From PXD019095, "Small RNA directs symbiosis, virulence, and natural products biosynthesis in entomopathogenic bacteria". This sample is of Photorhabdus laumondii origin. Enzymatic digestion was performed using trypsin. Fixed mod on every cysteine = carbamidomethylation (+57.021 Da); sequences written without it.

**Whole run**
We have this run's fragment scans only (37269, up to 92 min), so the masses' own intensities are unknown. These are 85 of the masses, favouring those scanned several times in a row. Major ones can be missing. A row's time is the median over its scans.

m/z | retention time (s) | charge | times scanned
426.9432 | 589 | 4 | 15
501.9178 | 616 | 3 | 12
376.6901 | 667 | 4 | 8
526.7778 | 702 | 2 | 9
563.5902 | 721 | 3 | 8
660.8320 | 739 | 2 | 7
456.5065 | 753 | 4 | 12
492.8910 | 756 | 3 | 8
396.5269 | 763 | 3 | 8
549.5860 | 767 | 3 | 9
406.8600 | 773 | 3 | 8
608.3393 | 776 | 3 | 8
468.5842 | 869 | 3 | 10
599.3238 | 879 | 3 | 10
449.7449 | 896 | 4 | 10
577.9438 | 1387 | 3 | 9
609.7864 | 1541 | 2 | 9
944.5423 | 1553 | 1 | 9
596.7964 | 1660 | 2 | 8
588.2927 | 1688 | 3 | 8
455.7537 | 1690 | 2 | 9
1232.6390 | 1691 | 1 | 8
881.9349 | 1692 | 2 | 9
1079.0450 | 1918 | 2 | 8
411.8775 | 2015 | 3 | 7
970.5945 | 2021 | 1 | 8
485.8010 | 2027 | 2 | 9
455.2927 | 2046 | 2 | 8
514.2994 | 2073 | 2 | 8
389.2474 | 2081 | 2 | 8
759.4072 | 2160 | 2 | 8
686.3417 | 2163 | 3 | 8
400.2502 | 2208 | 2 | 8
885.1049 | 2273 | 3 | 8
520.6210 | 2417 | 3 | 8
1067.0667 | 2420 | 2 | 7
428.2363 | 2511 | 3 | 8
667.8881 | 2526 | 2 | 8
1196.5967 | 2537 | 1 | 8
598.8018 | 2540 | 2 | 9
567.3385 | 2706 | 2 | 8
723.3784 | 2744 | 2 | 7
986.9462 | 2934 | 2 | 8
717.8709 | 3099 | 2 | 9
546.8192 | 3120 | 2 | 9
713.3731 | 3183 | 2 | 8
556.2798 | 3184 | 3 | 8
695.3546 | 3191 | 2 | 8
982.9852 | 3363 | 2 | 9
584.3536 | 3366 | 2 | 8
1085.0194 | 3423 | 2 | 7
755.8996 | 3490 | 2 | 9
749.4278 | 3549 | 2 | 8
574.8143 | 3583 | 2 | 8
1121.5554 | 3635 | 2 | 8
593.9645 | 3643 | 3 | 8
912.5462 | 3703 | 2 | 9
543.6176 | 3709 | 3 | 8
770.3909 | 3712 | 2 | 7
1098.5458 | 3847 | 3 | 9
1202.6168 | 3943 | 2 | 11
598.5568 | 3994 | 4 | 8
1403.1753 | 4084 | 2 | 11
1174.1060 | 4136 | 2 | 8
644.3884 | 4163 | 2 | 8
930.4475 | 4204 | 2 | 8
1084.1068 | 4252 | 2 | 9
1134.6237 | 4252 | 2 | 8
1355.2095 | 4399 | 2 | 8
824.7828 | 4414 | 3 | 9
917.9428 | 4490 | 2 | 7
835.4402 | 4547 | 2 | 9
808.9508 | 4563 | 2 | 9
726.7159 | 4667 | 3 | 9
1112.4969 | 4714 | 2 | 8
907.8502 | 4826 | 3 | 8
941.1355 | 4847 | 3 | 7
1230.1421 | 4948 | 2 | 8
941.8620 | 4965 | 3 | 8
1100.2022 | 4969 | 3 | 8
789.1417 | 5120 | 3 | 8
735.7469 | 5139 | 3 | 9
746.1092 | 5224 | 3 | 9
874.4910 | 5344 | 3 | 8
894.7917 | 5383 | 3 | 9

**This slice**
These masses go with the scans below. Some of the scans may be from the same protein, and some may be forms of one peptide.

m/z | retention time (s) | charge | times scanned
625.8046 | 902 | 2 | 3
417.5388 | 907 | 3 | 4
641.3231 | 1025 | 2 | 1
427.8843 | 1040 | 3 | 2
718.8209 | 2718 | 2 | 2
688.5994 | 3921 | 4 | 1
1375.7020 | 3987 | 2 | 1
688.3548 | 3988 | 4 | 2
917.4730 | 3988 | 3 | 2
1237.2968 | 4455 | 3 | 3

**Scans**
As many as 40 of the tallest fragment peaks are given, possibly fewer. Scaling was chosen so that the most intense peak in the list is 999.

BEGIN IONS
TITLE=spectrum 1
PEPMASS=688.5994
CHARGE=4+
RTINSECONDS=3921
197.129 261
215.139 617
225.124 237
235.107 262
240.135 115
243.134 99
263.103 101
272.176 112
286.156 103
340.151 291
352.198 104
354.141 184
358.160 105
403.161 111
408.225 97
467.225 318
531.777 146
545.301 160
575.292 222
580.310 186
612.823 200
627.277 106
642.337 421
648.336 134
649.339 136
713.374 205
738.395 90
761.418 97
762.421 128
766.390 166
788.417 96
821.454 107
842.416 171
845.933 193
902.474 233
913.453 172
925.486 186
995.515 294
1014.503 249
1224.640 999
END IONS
Call: ELDFGTVWIN[+0.9840]THIPLTAEAPHGGFK
Match confidence: 0.95
Matched peaks:
| m/z | ion |
|---|---|
| 215.14 | a2 |
| 225.12 | b2-18 |
| 235.11 | int DF-28 |
| 243.13 | b2 |
| 263.10 | int DF |
| 286.16 | int VW |
| 340.15 | b3-18 |
| 352.20 | int THI |
| 354.14 | int N[+0.9840]TH |
| 358.16 | b3 |
| 408.23 | y4 |
| 467.23 | int IN[+0.9840]TH |
| 612.82 | y12^2 |
| 642.34 | y6 |
| 713.37 | y7 |
| 788.42 | y15^2 |
| 842.42 | y8 |
| 845.93 | y16^2 |
| 902.47 | y17^2 |
| 913.45 | y9 |
| 995.52 | y18^2 |
| 1014.50 | y10 |
| 1224.64 | y12 |

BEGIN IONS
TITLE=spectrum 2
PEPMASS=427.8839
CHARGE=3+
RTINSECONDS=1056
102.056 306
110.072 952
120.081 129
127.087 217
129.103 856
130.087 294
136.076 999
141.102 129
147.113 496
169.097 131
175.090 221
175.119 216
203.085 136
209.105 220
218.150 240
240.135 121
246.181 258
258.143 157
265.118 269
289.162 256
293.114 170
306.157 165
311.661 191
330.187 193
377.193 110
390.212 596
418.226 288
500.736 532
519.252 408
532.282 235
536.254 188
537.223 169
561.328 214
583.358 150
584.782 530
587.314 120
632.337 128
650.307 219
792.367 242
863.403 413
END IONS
Call: LPAHACIETGGR
Match confidence: 0.99
Matched peaks:
| m/z | ion |
|---|---|
| 102.06 | immonium E |
| 110.07 | immonium H |
| 175.12 | y1 |
| 289.16 | y3 |
| 306.16 | int PAH |
| 377.19 | int PAHA |
| 390.21 | y4 |
| 500.74 | y9^2 |
| 519.25 | y5 |
| 536.25 | y10^2 |
| 537.22 | int PAHAC |
| 584.78 | y11^2 |
| 632.34 | y6 |
| 650.31 | b6 |
| 792.37 | y7 |
| 863.40 | y8 |

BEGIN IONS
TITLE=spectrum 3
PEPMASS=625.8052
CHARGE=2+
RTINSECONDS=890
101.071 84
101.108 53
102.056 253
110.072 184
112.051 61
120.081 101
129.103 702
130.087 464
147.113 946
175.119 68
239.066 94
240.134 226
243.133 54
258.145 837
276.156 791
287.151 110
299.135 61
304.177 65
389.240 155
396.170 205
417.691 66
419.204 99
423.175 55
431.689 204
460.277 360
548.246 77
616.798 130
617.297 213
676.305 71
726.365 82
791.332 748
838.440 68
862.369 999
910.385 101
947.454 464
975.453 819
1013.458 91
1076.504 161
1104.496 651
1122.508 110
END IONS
Call: FRDEQDAIEK
Match confidence: 0.99
Matched peaks:
| m/z | ion |
|---|---|
| 101.07 | immonium Q |
| 101.11 | immonium K |
| 102.06 | immonium E |
| 120.08 | immonium F |
| 129.10 | y1-18 |
| 130.09 | y1-17 |
| 147.11 | y1 |
| 243.13 | int IE |
| 258.15 | y2-18 |
| 276.16 | y2 |
| 287.15 | b2-17 |
| 304.18 | b2 |
| 389.24 | y3 |
| 396.17 | b6^2 |
| 419.20 | b3 |
| 423.18 | b7-17^2 |
| 431.69 | b7^2 |
| 460.28 | y4 |
| 548.25 | b4 |
| 616.80 | precursor-18^2 |
| 617.30 | precursor-17^2 |
| 676.31 | b5 |
| 791.33 | b6 |
| 862.37 | b7 |
| 947.45 | a8 |
| 975.45 | b8 |
| 1076.50 | a9 |
| 1104.50 | b9 |

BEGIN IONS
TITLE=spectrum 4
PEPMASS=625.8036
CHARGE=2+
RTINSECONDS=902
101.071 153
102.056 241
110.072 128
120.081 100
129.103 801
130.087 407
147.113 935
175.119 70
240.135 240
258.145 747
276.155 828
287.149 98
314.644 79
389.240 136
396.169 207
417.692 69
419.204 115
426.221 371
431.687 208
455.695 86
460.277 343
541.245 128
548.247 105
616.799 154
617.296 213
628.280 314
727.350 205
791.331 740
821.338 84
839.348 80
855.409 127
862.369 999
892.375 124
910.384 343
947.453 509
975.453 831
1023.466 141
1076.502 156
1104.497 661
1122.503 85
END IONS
Same precursor as scan 3 and at about the same time. The peaks in common include that scan's b7, b7^2, b8, b9, y1, y2, y3 and y4.
Call: FRDEQDAIEK
Match confidence: 0.99
Matched peaks:
| m/z | ion |
|---|---|
| 101.07 | immonium Q |
| 102.06 | immonium E |
| 120.08 | immonium F |
| 129.10 | y1-18 |
| 130.09 | y1-17 |
| 147.11 | y1 |
| 258.15 | y2-18 |
| 276.16 | y2 |
| 287.15 | b2-17 |
| 389.24 | y3 |
| 396.17 | b6^2 |
| 419.20 | b3 |
| 431.69 | b7^2 |
| 460.28 | y4 |
| 548.25 | b4 |
| 616.80 | precursor-18^2 |
| 617.30 | precursor-17^2 |
| 791.33 | b6 |
| 862.37 | b7 |
| 947.45 | a8 |
| 975.45 | b8 |
| 1076.50 | a9 |
| 1104.50 | b9 |
Probably co-isolated: ECVNHGAAAIQVSNHGGR, 3+, precursor 626.30. Ions: y1 175.12, y4 426.22, b8 839.35, b9 910.38, b10 1023.47

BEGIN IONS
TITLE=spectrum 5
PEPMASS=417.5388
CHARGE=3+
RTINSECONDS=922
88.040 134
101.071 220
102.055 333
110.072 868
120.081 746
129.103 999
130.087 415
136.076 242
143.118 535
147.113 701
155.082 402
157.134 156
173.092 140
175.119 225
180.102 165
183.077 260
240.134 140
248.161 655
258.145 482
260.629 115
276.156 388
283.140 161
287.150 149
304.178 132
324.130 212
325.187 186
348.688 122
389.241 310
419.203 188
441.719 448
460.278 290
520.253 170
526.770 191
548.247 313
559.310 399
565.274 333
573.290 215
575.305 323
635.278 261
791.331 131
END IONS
The same neutral mass as scan 3, in a different charge state. Shared peaks include that scan's b2, b3, b4, b6, y1, y2, y3 and y4.
Call: FRDEQDAIEK
Match confidence: 0.99
Matched peaks:
| m/z | ion |
|---|---|
| 88.04 | immonium D |
| 101.07 | immonium Q |
| 102.06 | immonium E |
| 120.08 | immonium F |
| 129.10 | y1-18 |
| 130.09 | y1-17 |
| 147.11 | y1 |
| 258.15 | y2-18 |
| 276.16 | y2 |
| 287.15 | b2-17 |
| 304.18 | b2 |
| 389.24 | y3 |
| 419.20 | b3 |
| 460.28 | y4 |
| 520.25 | a4 |
| 548.25 | b4 |
| 575.31 | y5 |
| 791.33 | b6 |

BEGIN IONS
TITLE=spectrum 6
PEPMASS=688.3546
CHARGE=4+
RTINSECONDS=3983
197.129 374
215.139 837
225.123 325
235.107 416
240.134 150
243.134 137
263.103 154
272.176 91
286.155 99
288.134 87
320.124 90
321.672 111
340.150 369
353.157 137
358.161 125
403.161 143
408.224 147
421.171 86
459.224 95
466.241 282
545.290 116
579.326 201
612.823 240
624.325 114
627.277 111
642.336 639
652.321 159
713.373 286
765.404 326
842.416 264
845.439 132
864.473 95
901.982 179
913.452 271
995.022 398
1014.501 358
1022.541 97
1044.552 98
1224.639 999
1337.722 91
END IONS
Against scan 1, the neutral mass is about 0.98 Da lighter. The peaks in common include scan 1's y4, y6, y7, y8, y9, y10, y12 and y12^2. Moved by the same mass, divided by the ion's charge: scan 1's y16^2 to 845.44, y17^2 to 901.98, y18^2 to 995.02.
Call: ELDFGTVWINTHIPLTAEAPHGGFK
Match confidence: 0.99
Matched peaks:
| m/z | ion |
|---|---|
| 215.14 | a2 |
| 225.12 | b2-18 |
| 235.11 | int DF-28 |
| 243.13 | b2 |
| 263.10 | int DF |
| 286.16 | int VW |
| 320.12 | int DFG |
| 321.67 | y6^2 |
| 340.15 | b3-18 |
| 353.16 | int NTH |
| 358.16 | b3 |
| 408.22 | y4 |
| 421.17 | int DFGT |
| 466.24 | int INTH |
| 612.82 | y12^2 |
| 642.34 | y6 |
| 713.37 | y7 |
| 842.42 | y8 |
| 845.44 | y16^2 |
| 901.98 | y17^2 |
| 913.45 | y9 |
| 995.02 | y18^2 |
| 1014.50 | y10 |
| 1044.55 | y19^2 |
| 1224.64 | y12 |
| 1337.72 | y13 |

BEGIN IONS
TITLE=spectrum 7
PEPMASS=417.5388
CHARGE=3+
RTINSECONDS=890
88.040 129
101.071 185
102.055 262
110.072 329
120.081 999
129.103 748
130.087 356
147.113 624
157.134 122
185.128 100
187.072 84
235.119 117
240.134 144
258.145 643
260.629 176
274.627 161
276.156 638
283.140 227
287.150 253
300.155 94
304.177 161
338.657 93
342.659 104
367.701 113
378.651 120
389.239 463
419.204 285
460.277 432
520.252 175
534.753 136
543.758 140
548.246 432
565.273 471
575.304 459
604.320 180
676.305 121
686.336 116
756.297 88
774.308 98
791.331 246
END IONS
The same precursor as scan 5. Recurring here: that scan's b3, b4, b6, y1, y2, y3, y4 and y5.
Call: FRDEQDAIEK
Match confidence: 0.99
Matched peaks:
| m/z | ion |
|---|---|
| 88.04 | immonium D |
| 101.07 | immonium Q |
| 102.06 | immonium E |
| 120.08 | immonium F |
| 129.10 | y1-18 |
| 130.09 | y1-17 |
| 147.11 | y1 |
| 157.13 | int AI-28 |
| 185.13 | int AI |
| 187.07 | int DA |
| 258.15 | y2-18 |
| 274.63 | b4^2 |
| 276.16 | y2 |
| 287.15 | b2-17 |
| 300.16 | int DAI |
| 304.18 | b2 |
| 338.66 | b5^2 |
| 389.24 | y3 |
| 419.20 | b3 |
| 460.28 | y4 |
| 520.25 | a4 |
| 548.25 | b4 |
| 575.30 | y5 |
| 676.31 | b5 |
| 686.34 | y6-17 |
| 774.31 | b6-17 |
| 791.33 | b6 |

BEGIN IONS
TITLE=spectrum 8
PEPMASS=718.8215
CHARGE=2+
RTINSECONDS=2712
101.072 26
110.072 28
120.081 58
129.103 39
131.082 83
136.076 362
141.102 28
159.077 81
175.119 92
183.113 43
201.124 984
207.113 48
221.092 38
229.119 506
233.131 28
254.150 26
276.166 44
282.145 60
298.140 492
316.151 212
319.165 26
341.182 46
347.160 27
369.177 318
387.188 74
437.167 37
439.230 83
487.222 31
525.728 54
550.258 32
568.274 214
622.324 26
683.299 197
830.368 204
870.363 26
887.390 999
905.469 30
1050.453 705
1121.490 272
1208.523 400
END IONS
Call: DLSAYGFDEYTR
Match confidence: 0.99
Matched peaks:
| m/z | ion |
|---|---|
| 120.08 | immonium F |
| 131.08 | int SA-28 |
| 136.08 | immonium Y |
| 159.08 | int SA |
| 175.12 | y1 |
| 201.12 | a2 |
| 221.09 | int YG |
| 229.12 | b2 |
| 276.17 | y2 |
| 298.14 | b3-18 |
| 316.15 | b3 |
| 369.18 | b4-18 |
| 387.19 | b4 |
| 439.23 | y3 |
| 525.73 | y8^2 |
| 550.26 | y4-18 |
| 568.27 | y4 |
| 683.30 | y5 |
| 830.37 | y6 |
| 870.36 | y7-17 |
| 887.39 | y7 |
| 1050.45 | y8 |
| 1121.49 | y9 |
| 1208.52 | y10 |

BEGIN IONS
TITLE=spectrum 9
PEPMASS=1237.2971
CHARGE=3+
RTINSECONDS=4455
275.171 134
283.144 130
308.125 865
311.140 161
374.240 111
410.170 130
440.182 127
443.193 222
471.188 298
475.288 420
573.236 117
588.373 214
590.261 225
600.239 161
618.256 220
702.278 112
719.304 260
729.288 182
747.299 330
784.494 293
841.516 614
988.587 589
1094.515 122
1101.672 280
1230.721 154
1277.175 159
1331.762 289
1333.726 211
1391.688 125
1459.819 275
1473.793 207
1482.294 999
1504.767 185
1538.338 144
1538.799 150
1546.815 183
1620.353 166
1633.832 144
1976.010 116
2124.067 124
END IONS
Call: SGYYFEPTVITGLEQHDEAIQTEIFGPVITVQK
Match confidence: 0.99
Matched peaks:
| m/z | ion |
|---|---|
| 275.17 | y2 |
| 283.14 | int YF-28 |
| 308.13 | b3 |
| 311.14 | int YF |
| 374.24 | y3 |
| 440.18 | int YFE |
| 443.19 | a4 |
| 471.19 | b4 |
| 475.29 | y4 |
| 588.37 | y5 |
| 590.26 | a5 |
| 618.26 | b5 |
| 719.30 | a6 |
| 729.29 | b6-18 |
| 747.30 | b6 |
| 784.49 | y7 |
| 841.52 | y8 |
| 988.59 | y9 |
| 1101.67 | y10 |
| 1230.72 | y11 |
| 1277.18 | y23^2 |
| 1331.76 | y12 |
| 1459.82 | y13 |
| 1473.79 | y27-17^2 |
| 1482.29 | y27^2 |
| 1546.82 | y28^2 |
| 1620.35 | y29^2 |

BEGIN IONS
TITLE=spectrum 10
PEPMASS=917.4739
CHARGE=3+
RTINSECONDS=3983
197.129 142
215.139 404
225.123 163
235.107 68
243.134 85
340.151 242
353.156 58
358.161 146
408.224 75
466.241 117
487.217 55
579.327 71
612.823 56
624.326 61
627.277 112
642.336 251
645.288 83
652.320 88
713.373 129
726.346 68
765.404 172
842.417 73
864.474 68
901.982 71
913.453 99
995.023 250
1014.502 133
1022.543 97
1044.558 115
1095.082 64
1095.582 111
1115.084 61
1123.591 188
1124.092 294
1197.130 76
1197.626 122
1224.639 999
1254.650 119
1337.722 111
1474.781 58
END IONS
Same neutral mass as scan 6, at another charge and at about the same time. Recurring here: that scan's y9, y10, y12, y12^2, y13, y17^2, y18^2 and y19^2.
Call: ELDFGTVWINTHIPLTAEAPHGGFK
Match confidence: 0.99
Matched peaks:
| m/z | ion |
|---|---|
| 215.14 | a2 |
| 225.12 | b2-18 |
| 243.13 | b2 |
| 340.15 | b3-18 |
| 353.16 | int NTH |
| 358.16 | b3 |
| 408.22 | y4 |
| 466.24 | int INTH |
| 487.22 | b4-18 |
| 612.82 | y12^2 |
| 642.34 | y6 |
| 645.29 | b6-18 |
| 713.37 | y7 |
| 842.42 | y8 |
| 901.98 | y17^2 |
| 913.45 | y9 |
| 995.02 | y18^2 |
| 1014.50 | y10 |
| 1044.56 | y19^2 |
| 1095.08 | y20^2 |
| 1095.58 | y20^2 13C |
| 1115.08 | y21-17^2 |
| 1123.59 | y21^2 |
| 1124.09 | y21^2 13C |
| 1197.13 | y22^2 |
| 1197.63 | y22^2 13C |
| 1224.64 | y12 |
| 1254.65 | y23^2 |
| 1337.72 | y13 |
| 1474.78 | y14 |

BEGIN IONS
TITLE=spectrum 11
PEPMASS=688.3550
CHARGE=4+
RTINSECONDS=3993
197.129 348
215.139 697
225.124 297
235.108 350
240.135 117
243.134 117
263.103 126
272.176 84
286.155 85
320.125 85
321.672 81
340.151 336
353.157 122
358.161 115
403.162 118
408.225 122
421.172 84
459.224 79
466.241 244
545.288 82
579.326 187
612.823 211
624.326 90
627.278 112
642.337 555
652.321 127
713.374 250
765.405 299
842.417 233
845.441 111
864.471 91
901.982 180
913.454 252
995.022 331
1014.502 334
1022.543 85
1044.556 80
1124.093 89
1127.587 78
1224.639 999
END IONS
The same precursor as scan 6 and at about the same time. Shared peaks include scan 6's y9, y10, y12, y12^2, y16^2, y17^2, y18^2 and y19^2.
Call: ELDFGTVWINTHIPLTAEAPHGGFK
Match confidence: 0.99
Matched peaks:
| m/z | ion |
|---|---|
| 215.14 | a2 |
| 225.12 | b2-18 |
| 235.11 | int DF-28 |
| 243.13 | b2 |
| 263.10 | int DF |
| 286.16 | int VW |
| 320.13 | int DFG |
| 321.67 | y6^2 |
| 340.15 | b3-18 |
| 353.16 | int NTH |
| 358.16 | b3 |
| 408.23 | y4 |
| 421.17 | int DFGT |
| 466.24 | int INTH |
| 545.29 | y5 |
| 612.82 | y12^2 |
| 642.34 | y6 |
| 713.37 | y7 |
| 842.42 | y8 |
| 845.44 | y16^2 |
| 901.98 | y17^2 |
| 913.45 | y9 |
| 995.02 | y18^2 |
| 1014.50 | y10 |
| 1044.56 | y19^2 |
| 1127.59 | y11 |
| 1224.64 | y12 |

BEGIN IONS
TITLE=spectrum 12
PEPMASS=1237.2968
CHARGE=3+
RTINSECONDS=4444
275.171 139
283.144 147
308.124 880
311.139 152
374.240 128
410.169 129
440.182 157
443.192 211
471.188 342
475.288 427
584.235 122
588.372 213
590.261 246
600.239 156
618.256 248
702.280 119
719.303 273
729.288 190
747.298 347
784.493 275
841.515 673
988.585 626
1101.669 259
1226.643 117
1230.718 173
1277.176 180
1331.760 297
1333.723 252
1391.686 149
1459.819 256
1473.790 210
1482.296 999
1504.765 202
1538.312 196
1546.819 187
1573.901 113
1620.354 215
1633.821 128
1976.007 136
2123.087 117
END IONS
The same precursor as scan 9 and at about the same time. The peaks in common include that scan's y10, y11, y12, y13, y23^2, y27^2, y28^2 and y29^2.
Call: SGYYFEPTVITGLEQHDEAIQTEIFGPVITVQK
Match confidence: 0.99
Matched peaks:
| m/z | ion |
|---|---|
| 275.17 | y2 |
| 283.14 | int YF-28 |
| 308.12 | b3 |
| 311.14 | int YF |
| 374.24 | y3 |
| 440.18 | int YFE |
| 443.19 | a4 |
| 471.19 | b4 |
| 475.29 | y4 |
| 588.37 | y5 |
| 590.26 | a5 |
| 600.24 | b5-18 |
| 618.26 | b5 |
| 719.30 | a6 |
| 729.29 | b6-18 |
| 747.30 | b6 |
| 784.49 | y7 |
| 841.52 | y8 |
| 988.59 | y9 |
| 1101.67 | y10 |
| 1226.64 | y22^2 |
| 1230.72 | y11 |
| 1277.18 | y23^2 |
| 1331.76 | y12 |
| 1459.82 | y13 |
| 1473.79 | y27-17^2 |
| 1482.30 | y27^2 |
| 1538.31 | y28-17^2 |
| 1546.82 | y28^2 |
| 1620.35 | y29^2 |

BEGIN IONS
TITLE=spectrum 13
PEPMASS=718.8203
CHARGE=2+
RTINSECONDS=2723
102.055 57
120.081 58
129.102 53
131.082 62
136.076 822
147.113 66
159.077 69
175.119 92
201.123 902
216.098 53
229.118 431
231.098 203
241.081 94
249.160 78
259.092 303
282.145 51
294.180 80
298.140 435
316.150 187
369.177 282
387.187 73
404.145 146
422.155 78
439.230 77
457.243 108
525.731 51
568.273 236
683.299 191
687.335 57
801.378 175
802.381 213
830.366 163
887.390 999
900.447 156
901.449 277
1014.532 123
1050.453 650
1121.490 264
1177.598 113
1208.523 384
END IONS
The same precursor as scan 8 and at about the same time. Recurring here: scan 8's y4, y5, y6, y7, y8, y8^2, y9 and y10.
Call: DLSAYGFDEYTR
Match confidence: 0.99
Matched peaks:
| m/z | ion |
|---|---|
| 102.06 | immonium E |
| 120.08 | immonium F |
| 131.08 | int SA-28 |
| 136.08 | immonium Y |
| 159.08 | int SA |
| 175.12 | y1 |
| 201.12 | a2 |
| 229.12 | b2 |
| 298.14 | b3-18 |
| 316.15 | b3 |
| 369.18 | b4-18 |
| 387.19 | b4 |
| 439.23 | y3 |
| 525.73 | y8^2 |
| 568.27 | y4 |
| 683.30 | y5 |
| 830.37 | y6 |
| 887.39 | y7 |
| 1050.45 | y8 |
| 1121.49 | y9 |
| 1208.52 | y10 |

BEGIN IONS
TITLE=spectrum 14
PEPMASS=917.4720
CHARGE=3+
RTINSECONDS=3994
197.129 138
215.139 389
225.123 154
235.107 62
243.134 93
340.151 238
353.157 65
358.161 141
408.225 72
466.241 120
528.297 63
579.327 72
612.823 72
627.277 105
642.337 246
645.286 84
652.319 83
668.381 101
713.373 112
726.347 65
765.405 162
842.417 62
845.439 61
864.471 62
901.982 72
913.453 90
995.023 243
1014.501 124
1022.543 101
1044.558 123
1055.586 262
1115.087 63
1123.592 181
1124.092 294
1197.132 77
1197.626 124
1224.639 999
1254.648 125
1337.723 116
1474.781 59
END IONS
Same neutral mass as scan 11, at another charge and at about the same time. Recurring here: that scan's y9, y10, y12, y12^2, y16^2, y17^2, y18^2 and y19^2.
Call: ELDFGTVWINTHIPLTAEAPHGGFK
Match confidence: 0.99
Matched peaks:
| m/z | ion |
|---|---|
| 215.14 | a2 |
| 225.12 | b2-18 |
| 243.13 | b2 |
| 340.15 | b3-18 |
| 353.16 | int NTH |
| 358.16 | b3 |
| 408.23 | y4 |
| 466.24 | int INTH |
| 612.82 | y12^2 |
| 642.34 | y6 |
| 645.29 | b6-18 |
| 713.37 | y7 |
| 842.42 | y8 |
| 845.44 | y16^2 |
| 901.98 | y17^2 |
| 913.45 | y9 |
| 995.02 | y18^2 |
| 1014.50 | y10 |
| 1044.56 | y19^2 |
| 1115.09 | y21-17^2 |
| 1123.59 | y21^2 |
| 1124.09 | y21^2 13C |
| 1197.13 | y22^2 |
| 1197.63 | y22^2 13C |
| 1224.64 | y12 |
| 1254.65 | y23^2 |
| 1337.72 | y13 |
| 1474.78 | y14 |

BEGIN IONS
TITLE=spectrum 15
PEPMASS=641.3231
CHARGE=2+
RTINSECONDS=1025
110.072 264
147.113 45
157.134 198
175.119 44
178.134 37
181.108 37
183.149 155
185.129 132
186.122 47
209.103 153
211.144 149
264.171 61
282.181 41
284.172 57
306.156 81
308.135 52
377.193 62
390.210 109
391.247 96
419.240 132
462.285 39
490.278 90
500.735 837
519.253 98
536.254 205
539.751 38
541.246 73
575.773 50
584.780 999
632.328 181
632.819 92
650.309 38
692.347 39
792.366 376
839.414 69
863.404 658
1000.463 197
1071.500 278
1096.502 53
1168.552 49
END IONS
Same neutral mass as scan 2, in a different charge state. The peaks in common include scan 2's y1, y4, y5, y7, y8, y9^2, y10^2 and y11^2.
Call: LPAHACIETGGR
Match confidence: 0.99
Matched peaks:
| m/z | ion |
|---|---|
| 110.07 | immonium H |
| 175.12 | y1 |
| 181.11 | int AH-28 |
| 183.15 | a2 |
| 209.10 | int AH |
| 211.14 | b2 |
| 264.17 | b3-18 |
| 282.18 | b3 |
| 306.16 | int PAH |
| 377.19 | int PAHA |
| 390.21 | y4 |
| 391.25 | a4 |
| 419.24 | b4 |
| 462.29 | a5 |
| 490.28 | b5 |
| 500.74 | y9^2 |
| 519.25 | y5 |
| 536.25 | y10^2 |
| 575.77 | y11-18^2 |
| 584.78 | y11^2 |
| 650.31 | b6 |
| 792.37 | y7 |
| 863.40 | y8 |
| 1000.46 | y9 |
| 1071.50 | y10 |
| 1168.55 | y11 |

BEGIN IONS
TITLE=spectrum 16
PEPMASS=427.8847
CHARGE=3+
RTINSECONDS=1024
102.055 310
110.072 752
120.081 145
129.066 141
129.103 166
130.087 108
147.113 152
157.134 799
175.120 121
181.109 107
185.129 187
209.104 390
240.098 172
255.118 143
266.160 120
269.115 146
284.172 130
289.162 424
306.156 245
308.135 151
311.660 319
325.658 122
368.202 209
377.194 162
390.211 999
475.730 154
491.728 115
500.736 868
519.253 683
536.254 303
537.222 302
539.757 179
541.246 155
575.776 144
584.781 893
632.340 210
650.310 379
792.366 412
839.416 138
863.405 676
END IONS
The same neutral mass as scan 15, in a different charge state and at about the same time. The peaks in common include scan 15's y1, y4, y5, y7, y8, y9^2, y10^2 and y11^2.
Call: LPAHACIETGGR
Match confidence: 0.99
Matched peaks:
| m/z | ion |
|---|---|
| 102.06 | immonium E |
| 110.07 | immonium H |
| 175.12 | y1 |
| 181.11 | int AH-28 |
| 209.10 | int AH |
| 289.16 | y3 |
| 306.16 | int PAH |
| 325.66 | b6^2 |
| 377.19 | int PAHA |
| 390.21 | y4 |
| 491.73 | y9-18^2 |
| 500.74 | y9^2 |
| 519.25 | y5 |
| 536.25 | y10^2 |
| 537.22 | int PAHAC |
| 575.78 | y11-18^2 |
| 584.78 | y11^2 |
| 632.34 | y6 |
| 650.31 | b6 |
| 792.37 | y7 |
| 863.41 | y8 |

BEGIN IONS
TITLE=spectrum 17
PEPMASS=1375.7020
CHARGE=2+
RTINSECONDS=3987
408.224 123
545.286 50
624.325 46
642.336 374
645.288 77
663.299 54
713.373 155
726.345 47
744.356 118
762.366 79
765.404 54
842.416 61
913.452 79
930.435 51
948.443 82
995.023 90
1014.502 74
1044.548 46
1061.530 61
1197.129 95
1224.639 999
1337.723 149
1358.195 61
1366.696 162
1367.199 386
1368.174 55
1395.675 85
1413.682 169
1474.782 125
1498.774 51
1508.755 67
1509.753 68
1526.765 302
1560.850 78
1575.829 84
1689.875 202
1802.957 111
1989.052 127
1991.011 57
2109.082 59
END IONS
The same neutral mass as scan 6, in a different charge state and at about the same time. Shared peaks include scan 6's y7, y8, y9, y10, y12, y13, y18^2 and y19^2.
Call: ELDFGTVWINTHIPLTAEAPHGGFK
Match confidence: 0.99
Matched peaks:
| m/z | ion |
|---|---|
| 408.22 | y4 |
| 545.29 | y5 |
| 642.34 | y6 |
| 645.29 | b6-18 |
| 663.30 | b6 |
| 713.37 | y7 |
| 744.36 | b7-18 |
| 762.37 | b7 |
| 842.42 | y8 |
| 913.45 | y9 |
| 930.44 | b8-18 |
| 948.44 | b8 |
| 995.02 | y18^2 |
| 1014.50 | y10 |
| 1044.55 | y19^2 |
| 1061.53 | b9 |
| 1197.13 | y22^2 |
| 1224.64 | y12 |
| 1337.72 | y13 |
| 1366.70 | precursor-18^2 |
| 1367.20 | precursor-17^2 |
| 1395.68 | b12-18 |
| 1413.68 | b12 |
| 1474.78 | y14 |
| 1498.77 | a13 |
| 1508.76 | b13-18 |
| 1509.75 | b13-18 13C |
| 1526.77 | b13 |
| 1575.83 | y15 |
| 1689.88 | y16 |
| 1802.96 | y17 |
| 1989.05 | y18 |
| 2109.08 | b19 |

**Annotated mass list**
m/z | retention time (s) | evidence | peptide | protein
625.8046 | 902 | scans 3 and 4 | FRDEQDAIEK | Salicylaldehyde dehydrogenase (Q7N4I8)
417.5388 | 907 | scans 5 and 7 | FRDEQDAIEK | Salicylaldehyde dehydrogenase (Q7N4I8)
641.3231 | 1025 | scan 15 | LPAHACIETGGR | Salicylaldehyde dehydrogenase (Q7N4I8)
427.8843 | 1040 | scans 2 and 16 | LPAHACIETGGR | Salicylaldehyde dehydrogenase (Q7N4I8)
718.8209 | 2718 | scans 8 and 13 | DLSAYGFDEYTR | Salicylaldehyde dehydrogenase (Q7N4I8)
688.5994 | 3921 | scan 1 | ELDFGTVWIN[+0.9840]THIPLTAEAPHGGFK | Salicylaldehyde dehydrogenase (Q7N4I8)
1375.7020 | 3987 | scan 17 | ELDFGTVWINTHIPLTAEAPHGGFK | Salicylaldehyde dehydrogenase (Q7N4I8)
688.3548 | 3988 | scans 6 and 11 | ELDFGTVWINTHIPLTAEAPHGGFK | Salicylaldehyde dehydrogenase (Q7N4I8)
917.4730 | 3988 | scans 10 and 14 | ELDFGTVWINTHIPLTAEAPHGGFK | Salicylaldehyde dehydrogenase (Q7N4I8)
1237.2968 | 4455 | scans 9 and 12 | SGYYFEPTVITGLEQHDEAIQTEIFGPVITVQK | Salicylaldehyde dehydrogenase (Q7N4I8)

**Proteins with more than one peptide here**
- Scans 1, 2, 3, 4, 5, 6, 7, 8, 9, 10, 11, 12, 13, 14, 15, 16 and 17: 5 peptides of Salicylaldehyde dehydrogenase (plu2349, Q7N4I8). These scans cover residues 341-352, 357-399, 425-449 and 456-467 of its 476 residues.